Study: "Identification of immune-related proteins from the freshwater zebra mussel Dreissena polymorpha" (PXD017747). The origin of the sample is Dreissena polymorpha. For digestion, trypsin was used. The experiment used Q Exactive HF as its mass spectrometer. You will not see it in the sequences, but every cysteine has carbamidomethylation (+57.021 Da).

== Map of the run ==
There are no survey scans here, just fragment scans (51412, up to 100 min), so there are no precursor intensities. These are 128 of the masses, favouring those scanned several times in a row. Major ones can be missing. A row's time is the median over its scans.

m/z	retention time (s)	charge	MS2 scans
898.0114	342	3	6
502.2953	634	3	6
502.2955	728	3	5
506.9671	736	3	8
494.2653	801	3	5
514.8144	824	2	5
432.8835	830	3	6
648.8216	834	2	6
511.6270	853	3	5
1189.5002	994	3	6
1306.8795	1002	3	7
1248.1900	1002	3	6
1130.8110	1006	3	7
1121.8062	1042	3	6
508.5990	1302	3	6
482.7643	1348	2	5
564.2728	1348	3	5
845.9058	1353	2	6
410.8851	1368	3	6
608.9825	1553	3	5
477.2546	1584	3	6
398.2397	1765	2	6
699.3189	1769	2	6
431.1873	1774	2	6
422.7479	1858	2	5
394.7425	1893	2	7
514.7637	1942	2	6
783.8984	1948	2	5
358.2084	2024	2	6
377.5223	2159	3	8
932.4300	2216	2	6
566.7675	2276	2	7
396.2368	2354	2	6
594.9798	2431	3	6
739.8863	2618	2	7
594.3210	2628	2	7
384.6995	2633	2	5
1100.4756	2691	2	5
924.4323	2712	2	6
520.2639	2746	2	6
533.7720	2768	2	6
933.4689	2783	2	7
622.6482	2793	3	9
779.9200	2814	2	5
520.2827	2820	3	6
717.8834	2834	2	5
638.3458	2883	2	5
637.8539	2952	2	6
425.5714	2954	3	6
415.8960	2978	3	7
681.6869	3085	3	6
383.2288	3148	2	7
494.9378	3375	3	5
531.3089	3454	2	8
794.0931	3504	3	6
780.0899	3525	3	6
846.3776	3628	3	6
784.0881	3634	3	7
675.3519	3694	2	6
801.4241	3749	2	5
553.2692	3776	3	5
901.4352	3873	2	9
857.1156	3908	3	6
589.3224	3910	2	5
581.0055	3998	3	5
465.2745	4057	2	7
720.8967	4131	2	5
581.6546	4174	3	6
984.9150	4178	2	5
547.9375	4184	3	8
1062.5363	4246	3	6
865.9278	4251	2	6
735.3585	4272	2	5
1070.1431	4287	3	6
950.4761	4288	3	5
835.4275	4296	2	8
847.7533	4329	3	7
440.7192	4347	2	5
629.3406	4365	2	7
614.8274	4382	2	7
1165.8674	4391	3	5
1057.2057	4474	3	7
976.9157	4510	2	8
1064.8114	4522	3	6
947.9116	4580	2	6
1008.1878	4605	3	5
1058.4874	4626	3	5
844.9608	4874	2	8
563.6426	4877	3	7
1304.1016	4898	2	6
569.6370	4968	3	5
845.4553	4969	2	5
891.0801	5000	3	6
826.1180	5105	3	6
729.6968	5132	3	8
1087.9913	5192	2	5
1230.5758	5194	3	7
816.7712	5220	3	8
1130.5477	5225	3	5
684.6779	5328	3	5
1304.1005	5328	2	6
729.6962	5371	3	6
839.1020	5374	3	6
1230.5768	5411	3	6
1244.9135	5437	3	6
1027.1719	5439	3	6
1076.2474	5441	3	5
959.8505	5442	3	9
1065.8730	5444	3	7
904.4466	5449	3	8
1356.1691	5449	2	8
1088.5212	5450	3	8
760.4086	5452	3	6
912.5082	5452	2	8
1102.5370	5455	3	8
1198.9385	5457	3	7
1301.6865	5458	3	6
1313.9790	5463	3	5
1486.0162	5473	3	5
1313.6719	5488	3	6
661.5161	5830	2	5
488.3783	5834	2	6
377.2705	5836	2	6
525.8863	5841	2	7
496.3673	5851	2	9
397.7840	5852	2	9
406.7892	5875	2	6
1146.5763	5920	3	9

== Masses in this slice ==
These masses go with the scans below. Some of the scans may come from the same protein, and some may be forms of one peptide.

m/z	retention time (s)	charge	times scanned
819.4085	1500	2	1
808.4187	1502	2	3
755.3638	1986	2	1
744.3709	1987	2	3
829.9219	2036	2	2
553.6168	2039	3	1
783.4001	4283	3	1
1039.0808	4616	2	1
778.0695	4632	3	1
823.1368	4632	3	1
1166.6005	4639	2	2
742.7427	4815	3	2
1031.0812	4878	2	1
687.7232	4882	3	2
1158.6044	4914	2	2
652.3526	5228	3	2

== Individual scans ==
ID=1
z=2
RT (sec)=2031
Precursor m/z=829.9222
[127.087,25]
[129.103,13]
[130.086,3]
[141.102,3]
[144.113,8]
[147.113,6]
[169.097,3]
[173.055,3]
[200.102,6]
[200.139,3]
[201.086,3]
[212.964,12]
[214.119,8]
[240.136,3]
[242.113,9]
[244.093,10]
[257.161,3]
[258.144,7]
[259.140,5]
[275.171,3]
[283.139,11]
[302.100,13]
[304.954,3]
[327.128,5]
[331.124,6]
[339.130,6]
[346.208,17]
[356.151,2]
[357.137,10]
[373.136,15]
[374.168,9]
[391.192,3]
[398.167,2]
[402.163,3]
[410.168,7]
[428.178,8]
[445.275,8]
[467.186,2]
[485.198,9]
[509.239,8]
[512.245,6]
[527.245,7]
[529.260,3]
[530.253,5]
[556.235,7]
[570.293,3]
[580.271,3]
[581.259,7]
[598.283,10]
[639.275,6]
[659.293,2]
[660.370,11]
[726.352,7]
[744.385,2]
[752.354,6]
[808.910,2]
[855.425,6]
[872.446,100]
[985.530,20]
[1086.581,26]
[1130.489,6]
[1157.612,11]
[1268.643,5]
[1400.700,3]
Peptide call: K(+43.01)SDQATLPDNTVAQK, 90%
Ion assignments: 147.113 (y1); 275.171 (y2); 346.208 (y3); 445.275 (y4); 660.370 (y6); 872.446 (y8); 985.530 (y9); 1086.581 (y10); 1157.612 (y11); 1400.700 (y13); 259.140 (b2); 374.168 (b3); 129.103 (y1-H2O); 130.086 (y1-NH3); 257.161 (y2-H2O); 258.144 (y2-NH3); 855.425 (y8-NH3); 1268.643 (y12-NH3); 242.113 (b2-NH3); 356.151 (b3-H2O); 357.137 (b3-NH3); 485.198 (b4-NH3); 556.235 (b5-NH3); 144.113 (a1); 200.102 (int(QA)); 244.093 (int(DQ)); 327.128 (int(PDN)); 331.124 (int(SDQ)); 402.163 (int(SDQA)); 428.178 (int(PDNT)); 527.245 (int(PDNTV)); 598.283 (int(PDNTVA))

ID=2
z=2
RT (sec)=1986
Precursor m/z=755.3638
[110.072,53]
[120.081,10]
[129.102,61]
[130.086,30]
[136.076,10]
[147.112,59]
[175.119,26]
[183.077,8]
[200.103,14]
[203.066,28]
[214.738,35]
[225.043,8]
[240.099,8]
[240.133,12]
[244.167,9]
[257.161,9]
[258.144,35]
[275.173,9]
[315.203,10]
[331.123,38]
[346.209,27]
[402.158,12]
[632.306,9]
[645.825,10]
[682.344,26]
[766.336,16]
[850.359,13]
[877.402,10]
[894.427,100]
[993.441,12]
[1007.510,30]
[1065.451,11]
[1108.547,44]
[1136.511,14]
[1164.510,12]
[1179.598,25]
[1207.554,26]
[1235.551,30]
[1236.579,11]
Relative to scan 1, this peptide measures about 149.12 Da lighter. The peaks in common include that scan's y1, y2 and y3.
Peptide call: SDQATLPDNTVAQK with a sodium ion in place of a proton (+21.982 Da) (unlocalised), 90%
Ion assignments: 147.112 (y1); 275.173 (y2); 346.209 (y3); 894.427 (y8); 1007.510 (y9); 1108.547 (y10); 1179.598 (y11); 203.066 (b2); 331.123 (b3); 402.158 (b4); 850.359 (b8); 1065.451 (b10); 1164.510 (b11); 1235.551 (b12); 129.102 (y1-H2O); 130.086 (y1-NH3); 257.161 (y2-H2O); 258.144 (y2-NH3); 877.402 (y8-NH3); 645.825 (y12-NH3 2+); 1136.511 (a11); 1207.554 (a12); 200.103 (int(QA))

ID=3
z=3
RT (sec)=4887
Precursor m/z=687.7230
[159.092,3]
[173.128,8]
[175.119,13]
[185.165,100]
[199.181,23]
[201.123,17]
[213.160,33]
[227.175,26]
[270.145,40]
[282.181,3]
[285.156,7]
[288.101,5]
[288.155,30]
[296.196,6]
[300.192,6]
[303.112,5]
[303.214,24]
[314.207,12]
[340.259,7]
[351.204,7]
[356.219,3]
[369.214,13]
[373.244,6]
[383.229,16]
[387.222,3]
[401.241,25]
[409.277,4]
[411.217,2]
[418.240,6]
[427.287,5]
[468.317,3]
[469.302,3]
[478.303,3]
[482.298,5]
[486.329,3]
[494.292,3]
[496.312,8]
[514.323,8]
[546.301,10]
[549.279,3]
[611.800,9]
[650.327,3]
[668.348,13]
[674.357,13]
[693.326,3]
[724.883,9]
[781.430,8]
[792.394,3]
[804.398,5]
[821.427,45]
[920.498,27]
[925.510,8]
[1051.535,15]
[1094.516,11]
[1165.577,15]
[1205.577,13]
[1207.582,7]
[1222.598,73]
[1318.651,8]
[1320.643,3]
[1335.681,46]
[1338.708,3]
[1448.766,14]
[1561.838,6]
Peptide call: VISSILLLGNMVFQQDRK, 99%
Ion assignments: 303.214 (y2); 418.240 (y3); 546.301 (y4); 674.357 (y5); 821.427 (y6); 411.217 (y6 2+); 920.498 (y7); 1051.535 (y8); 1165.577 (y9); 1222.598 (y10); 611.800 (y10 2+); 1335.681 (y11); 668.348 (y11 2+); 1448.766 (y12); 724.883 (y12 2+); 1561.838 (y13); 781.430 (y13 2+); 213.160 (b2); 300.192 (b3); 387.222 (b4); 804.398 (y6-NH3); 1205.577 (y10-NH3); 1318.651 (y11-NH3); 282.181 (b3-H2O); 369.214 (b4-H2O); 482.298 (b5-H2O); 185.165 (a2); 173.128 (int(IS-CO)); 199.181 (int(IL-CO)); 201.123 (int(IS)); 227.175 (int(IL)); 270.145 (int(ISS-H2O)); 285.156 (int(LGN)); 288.155 (int(ISS)); 296.196 (int(SIL-H2O)); 303.112 (int(GNM)); 314.207 (int(SIL)); 340.259 (int(ILL)); 401.241 (int(ISSI))

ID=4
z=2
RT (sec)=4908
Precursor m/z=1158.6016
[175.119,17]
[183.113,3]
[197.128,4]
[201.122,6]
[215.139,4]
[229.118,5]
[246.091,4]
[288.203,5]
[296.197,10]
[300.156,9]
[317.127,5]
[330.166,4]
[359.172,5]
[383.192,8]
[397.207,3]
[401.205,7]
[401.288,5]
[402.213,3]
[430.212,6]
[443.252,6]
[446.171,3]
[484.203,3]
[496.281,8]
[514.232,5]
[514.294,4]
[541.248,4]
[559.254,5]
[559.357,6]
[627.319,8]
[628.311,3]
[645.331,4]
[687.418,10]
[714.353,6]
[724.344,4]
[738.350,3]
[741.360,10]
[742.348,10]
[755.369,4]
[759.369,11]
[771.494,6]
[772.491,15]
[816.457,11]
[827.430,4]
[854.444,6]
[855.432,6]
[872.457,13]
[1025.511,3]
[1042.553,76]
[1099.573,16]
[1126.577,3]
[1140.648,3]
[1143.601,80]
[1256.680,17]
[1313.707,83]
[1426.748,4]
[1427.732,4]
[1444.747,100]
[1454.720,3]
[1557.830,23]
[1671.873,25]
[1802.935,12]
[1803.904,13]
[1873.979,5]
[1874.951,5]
Peptide call: LTVEAMNIMGITPEEQSALLR, 99%
Ion assignments: 175.119 (y1); 288.203 (y2); 401.288 (y3); 559.357 (y5); 687.418 (y6); 816.457 (y7); 1042.553 (y9); 1143.601 (y10); 1256.680 (y11); 1313.707 (y12); 1444.747 (y13); 1557.830 (y14); 1671.873 (y15); 215.139 (b2); 443.252 (b4); 645.331 (b6); 759.369 (b7); 872.457 (b8); 1126.577 (y10-NH3); 1426.748 (y13-H2O); 1427.732 (y13-NH3); 827.430 (y15-H2O 2+); 197.128 (b2-H2O); 296.197 (b3-H2O); 496.281 (b5-H2O); 627.319 (b6-H2O); 741.360 (b7-H2O); 742.348 (b7-NH3); 854.444 (b8-H2O); 855.432 (b8-NH3); 183.113 (int(TV-H2O)); 201.122 (int(TV)); 229.118 (int(VE)); 246.091 (int(MN)); 300.156 (int(VEA)); 317.127 (int(AMN)); 330.166 (int(TVE)); 401.205 (int(TVEA)); 430.212 (int(AMNI)); 446.171 (int(EAMN)); 484.203 (int(PEEQ))

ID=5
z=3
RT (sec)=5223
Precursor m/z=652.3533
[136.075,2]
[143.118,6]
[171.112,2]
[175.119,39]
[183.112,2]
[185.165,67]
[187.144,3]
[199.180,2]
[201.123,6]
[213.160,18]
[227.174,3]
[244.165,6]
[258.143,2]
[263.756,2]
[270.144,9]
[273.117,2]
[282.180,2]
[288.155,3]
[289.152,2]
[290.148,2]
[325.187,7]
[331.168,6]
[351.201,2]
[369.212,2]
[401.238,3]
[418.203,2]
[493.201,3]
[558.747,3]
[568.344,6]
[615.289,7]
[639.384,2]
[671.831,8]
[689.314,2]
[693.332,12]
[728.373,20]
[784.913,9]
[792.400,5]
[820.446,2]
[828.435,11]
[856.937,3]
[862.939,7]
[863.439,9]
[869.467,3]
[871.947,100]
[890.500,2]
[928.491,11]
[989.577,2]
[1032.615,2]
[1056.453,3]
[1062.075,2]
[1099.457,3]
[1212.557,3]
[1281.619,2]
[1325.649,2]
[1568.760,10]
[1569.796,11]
Peptide call: unassigned

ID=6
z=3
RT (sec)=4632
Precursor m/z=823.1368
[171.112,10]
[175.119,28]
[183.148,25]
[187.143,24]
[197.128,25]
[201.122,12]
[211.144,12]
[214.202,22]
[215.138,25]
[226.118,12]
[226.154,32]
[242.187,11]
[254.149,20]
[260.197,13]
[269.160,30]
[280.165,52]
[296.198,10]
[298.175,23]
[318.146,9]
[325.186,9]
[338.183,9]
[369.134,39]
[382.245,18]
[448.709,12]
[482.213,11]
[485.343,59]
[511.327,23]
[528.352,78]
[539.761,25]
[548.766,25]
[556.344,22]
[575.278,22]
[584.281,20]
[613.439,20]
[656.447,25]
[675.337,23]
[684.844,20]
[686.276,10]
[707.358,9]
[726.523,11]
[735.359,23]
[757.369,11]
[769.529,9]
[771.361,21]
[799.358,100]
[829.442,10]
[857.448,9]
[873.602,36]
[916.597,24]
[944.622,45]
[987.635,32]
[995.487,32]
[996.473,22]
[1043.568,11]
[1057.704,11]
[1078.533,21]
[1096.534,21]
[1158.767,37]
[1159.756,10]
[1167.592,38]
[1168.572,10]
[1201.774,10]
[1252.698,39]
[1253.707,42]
Peptide call: ACHLM(+15.99)GLPVTAVTLAFLKPK(+43.01)IK, 45% / ACHLM(+15.99)GLPVTAVTLAFLK(+43.01)PKIK, 20% / something else, 35%
Same sequence; the site is what is uncertain.
Ion assignments (first sequence): 260.197 (y2); 528.352 (y4); 656.447 (y5); 769.529 (y6); 916.597 (y7); 987.635 (y8); 1201.774 (y10); 369.134 (b3); 482.213 (b4); 686.276 (b6); 799.358 (b7); 448.709 (b8 2+); 995.487 (b9); 1096.534 (b10); 548.766 (b10 2+); 584.281 (b11 2+); 242.187 (y2-H2O); 511.327 (y4-NH3); 735.359 (b7-CH4SO); 539.761 (b10-H2O 2+); 575.278 (b11-H2O 2+); 675.337 (b13-H2O 2+); 771.361 (a7); 280.165 (int(PVT-H2O)); 298.175 (int(PVT)); 318.146 (int(LM(+15.99)G)); 382.245 (int(PK(+43.01)I))

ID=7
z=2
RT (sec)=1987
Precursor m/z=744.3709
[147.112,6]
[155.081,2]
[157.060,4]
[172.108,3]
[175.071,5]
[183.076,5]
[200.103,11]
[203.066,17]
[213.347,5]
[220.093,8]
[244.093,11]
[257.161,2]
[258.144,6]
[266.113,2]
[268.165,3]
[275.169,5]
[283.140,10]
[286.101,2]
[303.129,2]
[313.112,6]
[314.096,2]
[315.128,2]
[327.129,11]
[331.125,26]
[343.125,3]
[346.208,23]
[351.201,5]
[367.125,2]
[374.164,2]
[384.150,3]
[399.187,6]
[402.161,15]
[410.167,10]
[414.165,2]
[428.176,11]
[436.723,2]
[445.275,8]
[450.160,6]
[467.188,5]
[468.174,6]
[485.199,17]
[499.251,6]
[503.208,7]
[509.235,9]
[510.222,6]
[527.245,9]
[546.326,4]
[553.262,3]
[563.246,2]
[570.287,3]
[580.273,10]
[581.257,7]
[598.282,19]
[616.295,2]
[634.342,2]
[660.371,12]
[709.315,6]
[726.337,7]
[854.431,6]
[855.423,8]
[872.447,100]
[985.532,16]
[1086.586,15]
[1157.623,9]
Against scan 2, the neutral mass is about 21.99 Da lighter. Recurring here: that scan's b2, b3, b4, y1, y2 and y3. Shifted by that mass: scan 2's y8 to 872.447, y9 to 985.532, y10 to 1086.586, y11 to 1157.623.
Peptide call: SDQATLPDNTVAQK, 99%
Ion assignments: 147.112 (y1); 275.169 (y2); 346.208 (y3); 445.275 (y4); 546.326 (y5); 660.371 (y6); 872.447 (y8); 436.723 (y8 2+); 985.532 (y9); 1086.586 (y10); 1157.623 (y11); 203.066 (b2); 331.125 (b3); 402.161 (b4); 503.208 (b5); 616.295 (b6); 257.161 (y2-H2O); 258.144 (y2-NH3); 854.431 (y8-H2O); 855.423 (y8-NH3); 634.342 (y12-H2O 2+); 313.112 (b3-H2O); 314.096 (b3-NH3); 384.150 (b4-H2O); 485.199 (b5-H2O); 598.282 (b6-H2O); 175.071 (a2); 303.129 (a3); 374.164 (a4); 172.108 (int(QA-CO)); 200.103 (int(QA)); 244.093 (int(DQ)); 315.128 (int(DQA)); 327.129 (int(PDN)); 428.176 (int(PDNT)); 527.245 (int(PDNTV))

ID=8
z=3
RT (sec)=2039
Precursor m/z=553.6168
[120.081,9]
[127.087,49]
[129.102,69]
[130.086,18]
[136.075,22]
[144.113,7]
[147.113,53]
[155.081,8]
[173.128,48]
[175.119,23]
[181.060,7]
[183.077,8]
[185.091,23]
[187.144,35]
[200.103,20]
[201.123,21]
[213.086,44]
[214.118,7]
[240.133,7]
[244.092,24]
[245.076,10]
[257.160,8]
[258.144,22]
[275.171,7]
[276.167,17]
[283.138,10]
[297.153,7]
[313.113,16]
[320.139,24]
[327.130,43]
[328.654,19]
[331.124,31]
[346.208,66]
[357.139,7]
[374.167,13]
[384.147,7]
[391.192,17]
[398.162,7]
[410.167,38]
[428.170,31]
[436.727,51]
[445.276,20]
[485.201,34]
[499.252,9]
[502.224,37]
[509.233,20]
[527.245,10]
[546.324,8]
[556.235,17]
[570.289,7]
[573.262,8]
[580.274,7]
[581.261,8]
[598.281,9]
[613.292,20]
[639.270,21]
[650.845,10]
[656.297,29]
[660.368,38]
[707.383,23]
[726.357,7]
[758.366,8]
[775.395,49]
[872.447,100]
Same neutral mass as scan 1, in a different charge state and at about the same time. Recurring here: scan 1's b3, y1, y2, y3, y4, y6 and y8.
Peptide call: K(+43.01)SDQATLPDNTVAQK, 60% / (+43.01)-KSDQATLPDNTVAQK, 25%
Same sequence; the site is what is uncertain.
Ion assignments (first sequence): 147.113 (y1); 275.171 (y2); 346.208 (y3); 445.276 (y4); 546.324 (y5); 660.368 (y6); 775.395 (y7); 872.447 (y8); 436.727 (y8 2+); 374.167 (b3); 502.224 (b4); 573.262 (b5); 129.102 (y1-H2O); 130.086 (y1-NH3); 257.160 (y2-H2O); 258.144 (y2-NH3); 758.366 (y7-NH3); 357.139 (b3-NH3); 485.201 (b4-NH3); 556.235 (b5-NH3); 656.297 (b6-H2O); 328.654 (b6-H2O 2+); 144.113 (a1); 173.128 (int(TV-CO)); 185.091 (int(PD-CO)); 200.103 (int(QA)); 201.123 (int(TV)); 213.086 (int(PD)); 244.092 (int(DQ)); 313.113 (int(SDQ-H2O)); 327.130 (int(PDN)); 331.124 (int(SDQ)); 527.245 (int(PDNTV)); 598.281 (int(PDNTVA))

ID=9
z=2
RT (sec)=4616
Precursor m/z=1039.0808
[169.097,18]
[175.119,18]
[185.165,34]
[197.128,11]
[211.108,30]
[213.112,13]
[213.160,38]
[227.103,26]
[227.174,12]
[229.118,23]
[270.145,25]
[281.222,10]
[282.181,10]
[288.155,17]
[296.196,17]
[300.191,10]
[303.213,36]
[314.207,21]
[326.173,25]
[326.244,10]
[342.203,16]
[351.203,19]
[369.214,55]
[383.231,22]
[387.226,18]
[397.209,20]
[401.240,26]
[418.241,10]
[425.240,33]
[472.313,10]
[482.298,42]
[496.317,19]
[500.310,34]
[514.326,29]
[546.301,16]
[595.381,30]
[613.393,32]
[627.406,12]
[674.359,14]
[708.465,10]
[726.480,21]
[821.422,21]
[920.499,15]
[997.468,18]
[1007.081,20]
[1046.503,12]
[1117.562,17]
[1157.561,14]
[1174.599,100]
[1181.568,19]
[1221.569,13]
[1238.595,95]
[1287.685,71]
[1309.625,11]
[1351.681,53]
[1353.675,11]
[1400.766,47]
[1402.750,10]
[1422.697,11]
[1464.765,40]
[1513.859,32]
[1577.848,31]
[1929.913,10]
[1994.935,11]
Against scan 3, the neutral mass is about 16.00 Da heavier. Recurring here: that scan's b3, b4, y2, y3, y4, y5, y6 and y7. Moved by the same mass: scan 3's y9 to 1181.568, y10 to 1238.595, y11 to 1351.681, y12 to 1464.765, y13 to 1577.848.
Peptide call: VISSILLLGNM(+15.99)VFQQDRK, 99%
Ion assignments: 303.213 (y2); 418.241 (y3); 546.301 (y4); 674.359 (y5); 821.422 (y6); 920.499 (y7); 1181.568 (y9); 1238.595 (y10); 1351.681 (y11); 1464.765 (y12); 1577.848 (y13); 213.160 (b2); 300.191 (b3); 387.226 (b4); 500.310 (b5); 613.393 (b6); 726.480 (b7); 1174.599 (y10-CH4SO); 1221.569 (y10-NH3); 1287.685 (y11-CH4SO); 1400.766 (y12-CH4SO); 282.181 (b3-H2O); 369.214 (b4-H2O); 482.298 (b5-H2O); 595.381 (b6-H2O); 708.465 (b7-H2O); 1513.859 (b14-H2O); 185.165 (a2); 472.313 (a5); 1007.081 (p-CH4SO 2+); 227.174 (int(IL)); 270.145 (int(ISS-H2O)); 288.155 (int(ISS)); 296.196 (int(SIL-H2O)); 314.207 (int(SIL)); 401.240 (int(ISSI))

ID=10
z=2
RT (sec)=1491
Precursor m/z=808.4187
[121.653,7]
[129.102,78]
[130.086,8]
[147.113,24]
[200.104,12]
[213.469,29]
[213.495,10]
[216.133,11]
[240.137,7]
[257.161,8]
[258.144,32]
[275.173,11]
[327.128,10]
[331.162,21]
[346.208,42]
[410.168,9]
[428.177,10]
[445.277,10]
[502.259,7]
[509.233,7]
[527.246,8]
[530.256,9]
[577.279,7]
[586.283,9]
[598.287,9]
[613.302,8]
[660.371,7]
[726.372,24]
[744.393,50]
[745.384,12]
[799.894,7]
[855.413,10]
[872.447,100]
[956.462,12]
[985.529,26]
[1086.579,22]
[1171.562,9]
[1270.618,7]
Against scan 1, the neutral mass is about 43.01 Da lighter. Recurring here: that scan's y1, y2, y3, y4, y6, y8, y9 and y10. Moved by the same mass: scan 1's b2 to 216.133, b3 to 331.162.
Peptide call: KSDQATLPDNTVAQK, 99%
Ion assignments: 147.113 (y1); 275.173 (y2); 346.208 (y3); 445.277 (y4); 660.371 (y6); 872.447 (y8); 985.529 (y9); 1086.579 (y10); 216.133 (b2); 331.162 (b3); 530.256 (b5); 744.393 (b7); 956.462 (b9); 1171.562 (b11); 586.283 (b11 2+); 1270.618 (b12); 129.102 (y1-H2O); 130.086 (y1-NH3); 257.161 (y2-H2O); 258.144 (y2-NH3); 855.413 (y8-NH3); 613.302 (b6-H2O); 726.372 (b7-H2O); 527.246 (b10-NH3 2+); 577.279 (b11-H2O 2+); 502.259 (a5); 799.894 (p-NH3 2+); 200.104 (int(QA)); 327.128 (int(PDN)); 428.177 (int(PDNT)); 598.287 (int(PDNTVA))

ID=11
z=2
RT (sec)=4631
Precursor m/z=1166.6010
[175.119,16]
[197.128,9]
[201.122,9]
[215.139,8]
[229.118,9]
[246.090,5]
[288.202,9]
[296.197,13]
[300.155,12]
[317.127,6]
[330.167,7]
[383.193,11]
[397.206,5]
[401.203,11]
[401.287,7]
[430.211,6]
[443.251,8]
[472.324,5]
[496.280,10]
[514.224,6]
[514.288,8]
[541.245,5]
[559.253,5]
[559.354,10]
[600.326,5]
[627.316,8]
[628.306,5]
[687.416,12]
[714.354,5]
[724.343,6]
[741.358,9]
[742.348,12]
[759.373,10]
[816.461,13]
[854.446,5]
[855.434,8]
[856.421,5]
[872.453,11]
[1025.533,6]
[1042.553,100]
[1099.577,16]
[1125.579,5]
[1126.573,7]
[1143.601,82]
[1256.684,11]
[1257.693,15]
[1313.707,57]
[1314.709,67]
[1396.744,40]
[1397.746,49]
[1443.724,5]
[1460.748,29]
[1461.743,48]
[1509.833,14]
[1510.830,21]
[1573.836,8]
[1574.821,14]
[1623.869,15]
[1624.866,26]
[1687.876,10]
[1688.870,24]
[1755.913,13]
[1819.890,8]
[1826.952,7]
Against scan 4, this peptide measures about 16.00 Da heavier. The peaks in common include scan 4's y3, y5, y6, y7, y9, y10, y11 and y12. Shifted by that mass: scan 4's y13 to 1460.748, y14 to 1573.836, y15 to 1687.876.
Peptide call: LTVEAMNIM(+15.99)GITPEEQSALLR, 99%
Ion assignments: 175.119 (y1); 288.202 (y2); 401.287 (y3); 472.324 (y4); 559.354 (y5); 687.416 (y6); 816.461 (y7); 1042.553 (y9); 1143.601 (y10); 1256.684 (y11); 1313.707 (y12); 1460.748 (y13); 1573.836 (y14); 1687.876 (y15); 215.139 (b2); 443.251 (b4); 514.288 (b5); 759.373 (b7); 872.453 (b8); 1025.533 (y9-NH3); 1126.573 (y10-NH3); 1396.744 (y13-CH4SO); 1443.724 (y13-NH3); 1509.833 (y14-CH4SO); 1623.869 (y15-CH4SO); 197.128 (b2-H2O); 296.197 (b3-H2O); 496.280 (b5-H2O); 627.316 (b6-H2O); 741.358 (b7-H2O); 742.348 (b7-NH3); 854.446 (b8-H2O); 855.434 (b8-NH3); 201.122 (int(TV)); 229.118 (int(VE)); 246.090 (int(MN)); 300.155 (int(VEA)); 317.127 (int(AMN)); 330.167 (int(TVE)); 401.203 (int(TVEA)); 430.211 (int(AMNI)); 1257.693 (y11 isotope); 1314.709 (y12 isotope); 1397.746 (y13-CH4SO isotope); 1461.743 (y13 isotope); 1510.830 (y14-CH4SO isotope); 1624.866 (y15-CH4SO isotope)

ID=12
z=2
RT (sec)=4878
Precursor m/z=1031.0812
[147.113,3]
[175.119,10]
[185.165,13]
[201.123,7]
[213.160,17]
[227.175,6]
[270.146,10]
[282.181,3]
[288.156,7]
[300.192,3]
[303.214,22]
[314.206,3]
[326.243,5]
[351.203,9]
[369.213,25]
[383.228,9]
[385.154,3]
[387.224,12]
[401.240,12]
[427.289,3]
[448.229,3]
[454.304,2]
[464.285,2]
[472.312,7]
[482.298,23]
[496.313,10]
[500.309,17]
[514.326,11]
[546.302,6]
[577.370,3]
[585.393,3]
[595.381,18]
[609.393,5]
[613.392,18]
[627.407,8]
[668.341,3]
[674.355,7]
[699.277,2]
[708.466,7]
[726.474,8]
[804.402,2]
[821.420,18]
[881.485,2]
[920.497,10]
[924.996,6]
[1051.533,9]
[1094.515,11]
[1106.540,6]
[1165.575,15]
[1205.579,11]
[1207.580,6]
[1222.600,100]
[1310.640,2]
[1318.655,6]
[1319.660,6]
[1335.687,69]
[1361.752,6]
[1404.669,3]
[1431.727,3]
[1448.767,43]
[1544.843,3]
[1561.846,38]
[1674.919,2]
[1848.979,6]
Same neutral mass as scan 3, in a different charge state and at about the same time. Shared peaks include scan 3's y7, y8, y9, y10, y11, y11 2+, y12 and y13.
Peptide call: VISSILLLGNMVFQQDRK, 99%
Ion assignments: 147.113 (y1); 303.214 (y2); 546.302 (y4); 674.355 (y5); 821.420 (y6); 920.497 (y7); 1051.533 (y8); 1165.575 (y9); 1222.600 (y10); 1335.687 (y11); 668.341 (y11 2+); 1448.767 (y12); 1561.846 (y13); 1674.919 (y14); 881.485 (y15 2+); 1848.979 (y16); 924.996 (y16 2+); 213.160 (b2); 300.192 (b3); 387.224 (b4); 500.309 (b5); 613.392 (b6); 726.474 (b7); 804.402 (y6-NH3); 1205.579 (y10-NH3); 1318.655 (y11-NH3); 1431.727 (y12-NH3); 1544.843 (y13-NH3); 282.181 (b3-H2O); 369.213 (b4-H2O); 482.298 (b5-H2O); 595.381 (b6-H2O); 708.466 (b7-H2O); 185.165 (a2); 472.312 (a5); 585.393 (a6); 201.123 (int(IS)); 227.175 (int(IL)); 270.146 (int(ISS-H2O)); 288.156 (int(ISS)); 314.206 (int(SIL)); 401.240 (int(ISSI)); 427.289 (int(SILL)); 1319.660 (y11-NH3 isotope)

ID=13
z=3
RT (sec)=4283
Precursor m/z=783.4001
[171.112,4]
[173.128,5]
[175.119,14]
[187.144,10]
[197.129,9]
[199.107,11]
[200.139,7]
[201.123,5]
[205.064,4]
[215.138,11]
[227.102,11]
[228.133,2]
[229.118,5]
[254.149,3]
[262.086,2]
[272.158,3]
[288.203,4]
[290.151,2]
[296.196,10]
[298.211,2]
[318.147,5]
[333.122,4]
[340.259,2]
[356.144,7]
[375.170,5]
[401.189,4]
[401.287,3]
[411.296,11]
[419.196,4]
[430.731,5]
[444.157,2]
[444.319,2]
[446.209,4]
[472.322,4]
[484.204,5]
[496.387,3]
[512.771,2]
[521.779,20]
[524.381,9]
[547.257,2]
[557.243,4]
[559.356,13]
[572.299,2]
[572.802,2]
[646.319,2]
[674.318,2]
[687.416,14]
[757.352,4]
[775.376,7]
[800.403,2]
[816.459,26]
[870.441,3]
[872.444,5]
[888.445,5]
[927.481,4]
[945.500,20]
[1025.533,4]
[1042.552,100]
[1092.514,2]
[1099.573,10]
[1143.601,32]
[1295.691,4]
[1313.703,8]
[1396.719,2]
Against scan 11, this peptide measures about 15.99 Da heavier. The peaks in common include that scan's y3, y4, y5, y6, y7, y9, y10 and y12. Moved by the same mass: scan 11's b8 to 888.445.
Peptide call: LTVEAM(+15.99)NIM(+15.99)GITPEEQSALLR, 99%
Ion assignments: 175.119 (y1); 288.203 (y2); 401.287 (y3); 472.322 (y4); 559.356 (y5); 687.416 (y6); 816.459 (y7); 945.500 (y8); 1042.552 (y9); 521.779 (y9 2+); 1143.601 (y10); 572.299 (y10 2+); 1313.703 (y12); 215.138 (b2); 888.445 (b8); 1092.514 (b10); 927.481 (y8-H2O); 1025.533 (y9-NH3); 512.771 (y9-H2O 2+); 1295.691 (y12-H2O); 197.129 (b2-H2O); 296.196 (b3-H2O); 757.352 (b7-H2O); 870.441 (b8-H2O); 187.144 (a2); 171.112 (int(GI)); 173.128 (int(TV-CO)); 199.107 (int(TP)); 200.139 (int(NI-CO)); 201.123 (int(TV)); 205.064 (int(M(+15.99)G)); 227.102 (int(PE)); 228.133 (int(NI)); 229.118 (int(VE)); 254.149 (int(GIT-H2O)); 262.086 (int(M(+15.99)N)); 272.158 (int(GIT)); 298.211 (int(ALL)); 318.147 (int(IM(+15.99)G)); 333.122 (int(AM(+15.99)N)); 356.144 (int(PEE)); 375.170 (int(M(+15.99)NI)); 419.196 (int(M(+15.99)GIT)); 446.209 (int(AM(+15.99)NI)); 484.204 (int(PEEQ)); 572.802 (y10 2+ isotope)

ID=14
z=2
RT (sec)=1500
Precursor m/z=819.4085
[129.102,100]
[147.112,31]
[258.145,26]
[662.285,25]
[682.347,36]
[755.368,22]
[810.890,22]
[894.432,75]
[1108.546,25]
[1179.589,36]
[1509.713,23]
Peptide call: KSDQATLPDNTVAQK with a sodium ion in place of a proton (+21.982 Da); the site is not settled, 40% / something else, 60%
Ion assignments: 147.112 (y1); 894.432 (y8); 1108.546 (y10); 1179.589 (y11); 1509.713 (y14); 755.368 (y14 2+); 129.102 (y1-H2O); 258.145 (y2-NH3); 810.890 (p-NH3 2+)

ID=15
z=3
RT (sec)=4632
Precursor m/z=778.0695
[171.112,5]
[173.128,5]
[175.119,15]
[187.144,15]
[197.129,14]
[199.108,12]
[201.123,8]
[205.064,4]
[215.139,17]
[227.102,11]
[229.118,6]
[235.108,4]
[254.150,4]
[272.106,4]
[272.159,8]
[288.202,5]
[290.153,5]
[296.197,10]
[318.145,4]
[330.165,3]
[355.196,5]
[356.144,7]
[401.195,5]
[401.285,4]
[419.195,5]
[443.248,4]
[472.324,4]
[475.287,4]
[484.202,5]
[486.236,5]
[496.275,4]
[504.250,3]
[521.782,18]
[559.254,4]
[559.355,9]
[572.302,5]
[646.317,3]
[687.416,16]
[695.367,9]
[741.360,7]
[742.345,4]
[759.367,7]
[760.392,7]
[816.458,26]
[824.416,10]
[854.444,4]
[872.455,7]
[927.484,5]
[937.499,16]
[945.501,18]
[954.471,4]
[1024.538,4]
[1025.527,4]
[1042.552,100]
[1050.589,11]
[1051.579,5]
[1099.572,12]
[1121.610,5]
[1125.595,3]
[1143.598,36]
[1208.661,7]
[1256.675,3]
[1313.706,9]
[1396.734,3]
Same neutral mass as scan 11, in a different charge state and at about the same time. The peaks in common include that scan's y4, y5, y6, y7, y9, y10, y11 and y12.
Peptide call: LTVEAMNIM(+15.99)GITPEEQSALLR, 99%
Ion assignments: 175.119 (y1); 288.202 (y2); 401.285 (y3); 472.324 (y4); 559.355 (y5); 687.416 (y6); 816.458 (y7); 945.501 (y8); 1042.552 (y9); 521.782 (y9 2+); 1143.598 (y10); 572.302 (y10 2+); 1256.675 (y11); 1313.706 (y12); 215.139 (b2); 443.248 (b4); 759.367 (b7); 872.455 (b8); 927.484 (y8-H2O); 1024.538 (y9-H2O); 1025.527 (y9-NH3); 1125.595 (y10-H2O); 1396.734 (y13-CH4SO); 197.129 (b2-H2O); 296.197 (b3-H2O); 496.275 (b5-H2O); 741.360 (b7-H2O); 742.345 (b7-NH3); 854.444 (b8-H2O); 187.144 (a2); 171.112 (int(GI)); 173.128 (int(TV-CO)); 199.108 (int(TP)); 201.123 (int(TV)); 205.064 (int(M(+15.99)G)); 227.102 (int(PE)); 229.118 (int(VE)); 254.150 (int(GIT-H2O)); 272.159 (int(GIT)); 318.145 (int(IM(+15.99)G)); 330.165 (int(TVE)); 356.144 (int(PEE)); 419.195 (int(M(+15.99)GIT)); 484.202 (int(PEEQ))

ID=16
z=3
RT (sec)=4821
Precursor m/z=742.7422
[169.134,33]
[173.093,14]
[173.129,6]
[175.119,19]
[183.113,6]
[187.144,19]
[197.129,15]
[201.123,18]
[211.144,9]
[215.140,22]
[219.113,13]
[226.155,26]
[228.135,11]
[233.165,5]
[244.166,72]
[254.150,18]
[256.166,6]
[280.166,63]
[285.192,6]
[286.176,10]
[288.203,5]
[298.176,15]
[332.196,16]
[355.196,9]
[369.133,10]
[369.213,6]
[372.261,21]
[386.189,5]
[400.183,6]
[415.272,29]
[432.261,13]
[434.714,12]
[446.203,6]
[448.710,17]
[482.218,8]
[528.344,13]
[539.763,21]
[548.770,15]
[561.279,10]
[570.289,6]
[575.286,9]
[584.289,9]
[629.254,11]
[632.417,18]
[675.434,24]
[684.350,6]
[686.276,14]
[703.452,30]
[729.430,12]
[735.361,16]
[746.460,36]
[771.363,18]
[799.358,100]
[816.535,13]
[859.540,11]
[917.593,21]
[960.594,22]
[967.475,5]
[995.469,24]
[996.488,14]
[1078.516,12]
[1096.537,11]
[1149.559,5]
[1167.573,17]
Peptide call: ACHLM(+15.99)GLPVTAVTLAFLK(+43.01)PK, 90%
Ion assignments: 244.166 (y2); 415.272 (y3); 528.344 (y4); 746.460 (y6); 859.540 (y7); 960.594 (y8); 369.133 (b3); 482.218 (b4); 629.254 (b5); 686.276 (b6); 799.358 (b7); 400.183 (b7 2+); 448.710 (b8 2+); 995.469 (b9); 1096.537 (b10); 548.770 (b10 2+); 1167.573 (b11); 584.289 (b11 2+); 684.350 (b13 2+); 226.155 (y2-H2O); 256.166 (y4-NH3 2+); 729.430 (y6-NH3); 735.361 (b7-CH4SO); 1078.516 (b10-H2O); 539.763 (b10-H2O 2+); 1149.559 (b11-H2O); 575.286 (b11-H2O 2+); 771.363 (a7); 169.134 (int(PV-CO)); 173.093 (int(TA)); 173.129 (int(VT-CO)); 183.113 (int(VT-H2O)); 187.144 (int(TL-CO)); 197.129 (int(PV)); 201.123 (int(VT)); 211.144 (int(LP)); 215.140 (int(TL)); 219.113 (int(AF)); 280.166 (int(PVT-H2O)); 285.192 (int(LK(+43.01))); 286.176 (int(TLA)); 298.176 (int(PVT)); 332.196 (int(LAF)); 369.213 (int(PVTA)); 432.261 (int(FLK(+43.01)))

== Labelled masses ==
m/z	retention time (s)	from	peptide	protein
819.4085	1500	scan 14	KSDQATLPDNTVAQK with a sodium ion in place of a proton (+21.982 Da); the site is not settled (only a guess)	Myosin motor domain-containing protein (A0A9D4RDQ0), if the peptide is right
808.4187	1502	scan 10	KSDQATLPDNTVAQK	Myosin motor domain-containing protein (A0A9D4RDQ0)
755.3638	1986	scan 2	SDQATLPDNTVAQK with a sodium ion in place of a proton (+21.982 Da); the site is not settled	Myosin motor domain-containing protein (A0A9D4RDQ0)
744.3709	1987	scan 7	SDQATLPDNTVAQK	Myosin motor domain-containing protein (A0A9D4RDQ0)
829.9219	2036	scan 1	K(+43.01)SDQATLPDNTVAQK	Myosin motor domain-containing protein (A0A9D4RDQ0)
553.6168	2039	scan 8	K(+43.01)SDQATLPDNTVAQK (site uncertain)	Myosin motor domain-containing protein (A0A9D4RDQ0)
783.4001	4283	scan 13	LTVEAM(+15.99)NIM(+15.99)GITPEEQSALLR	Myosin motor domain-containing protein (A0A9D4RDQ0)
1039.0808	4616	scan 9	VISSILLLGNM(+15.99)VFQQDRK	Myosin motor domain-containing protein (A0A9D4RDQ0)
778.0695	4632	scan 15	LTVEAMNIM(+15.99)GITPEEQSALLR	Myosin motor domain-containing protein (A0A9D4RDQ0)
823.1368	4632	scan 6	ACHLM(+15.99)GLPVTAVTLAFLKPK(+43.01)IK (only a guess)	Myosin motor domain-containing protein (A0A9D4RDQ0), if the peptide is right
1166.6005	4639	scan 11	LTVEAMNIM(+15.99)GITPEEQSALLR	Myosin motor domain-containing protein (A0A9D4RDQ0)
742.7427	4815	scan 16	ACHLM(+15.99)GLPVTAVTLAFLK(+43.01)PK	Myosin motor domain-containing protein (A0A9D4RDQ0)
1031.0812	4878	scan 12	VISSILLLGNMVFQQDRK	Myosin motor domain-containing protein (A0A9D4RDQ0)
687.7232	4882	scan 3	VISSILLLGNMVFQQDRK	Myosin motor domain-containing protein (A0A9D4RDQ0)
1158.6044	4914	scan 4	LTVEAMNIMGITPEEQSALLR	Myosin motor domain-containing protein (A0A9D4RDQ0)
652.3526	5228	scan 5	unknown	-

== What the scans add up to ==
- Scans 1, 2, 3, 4, 7, 8, 9, 10, 11, 12, 13, 15 and 16: 5 peptides of Myosin motor domain-containing protein (DPMN_026642, A0A9D4RDQ0). These scans cover residues 229-301 of its 1856 residues. Scans 6 and 14 may belong here too.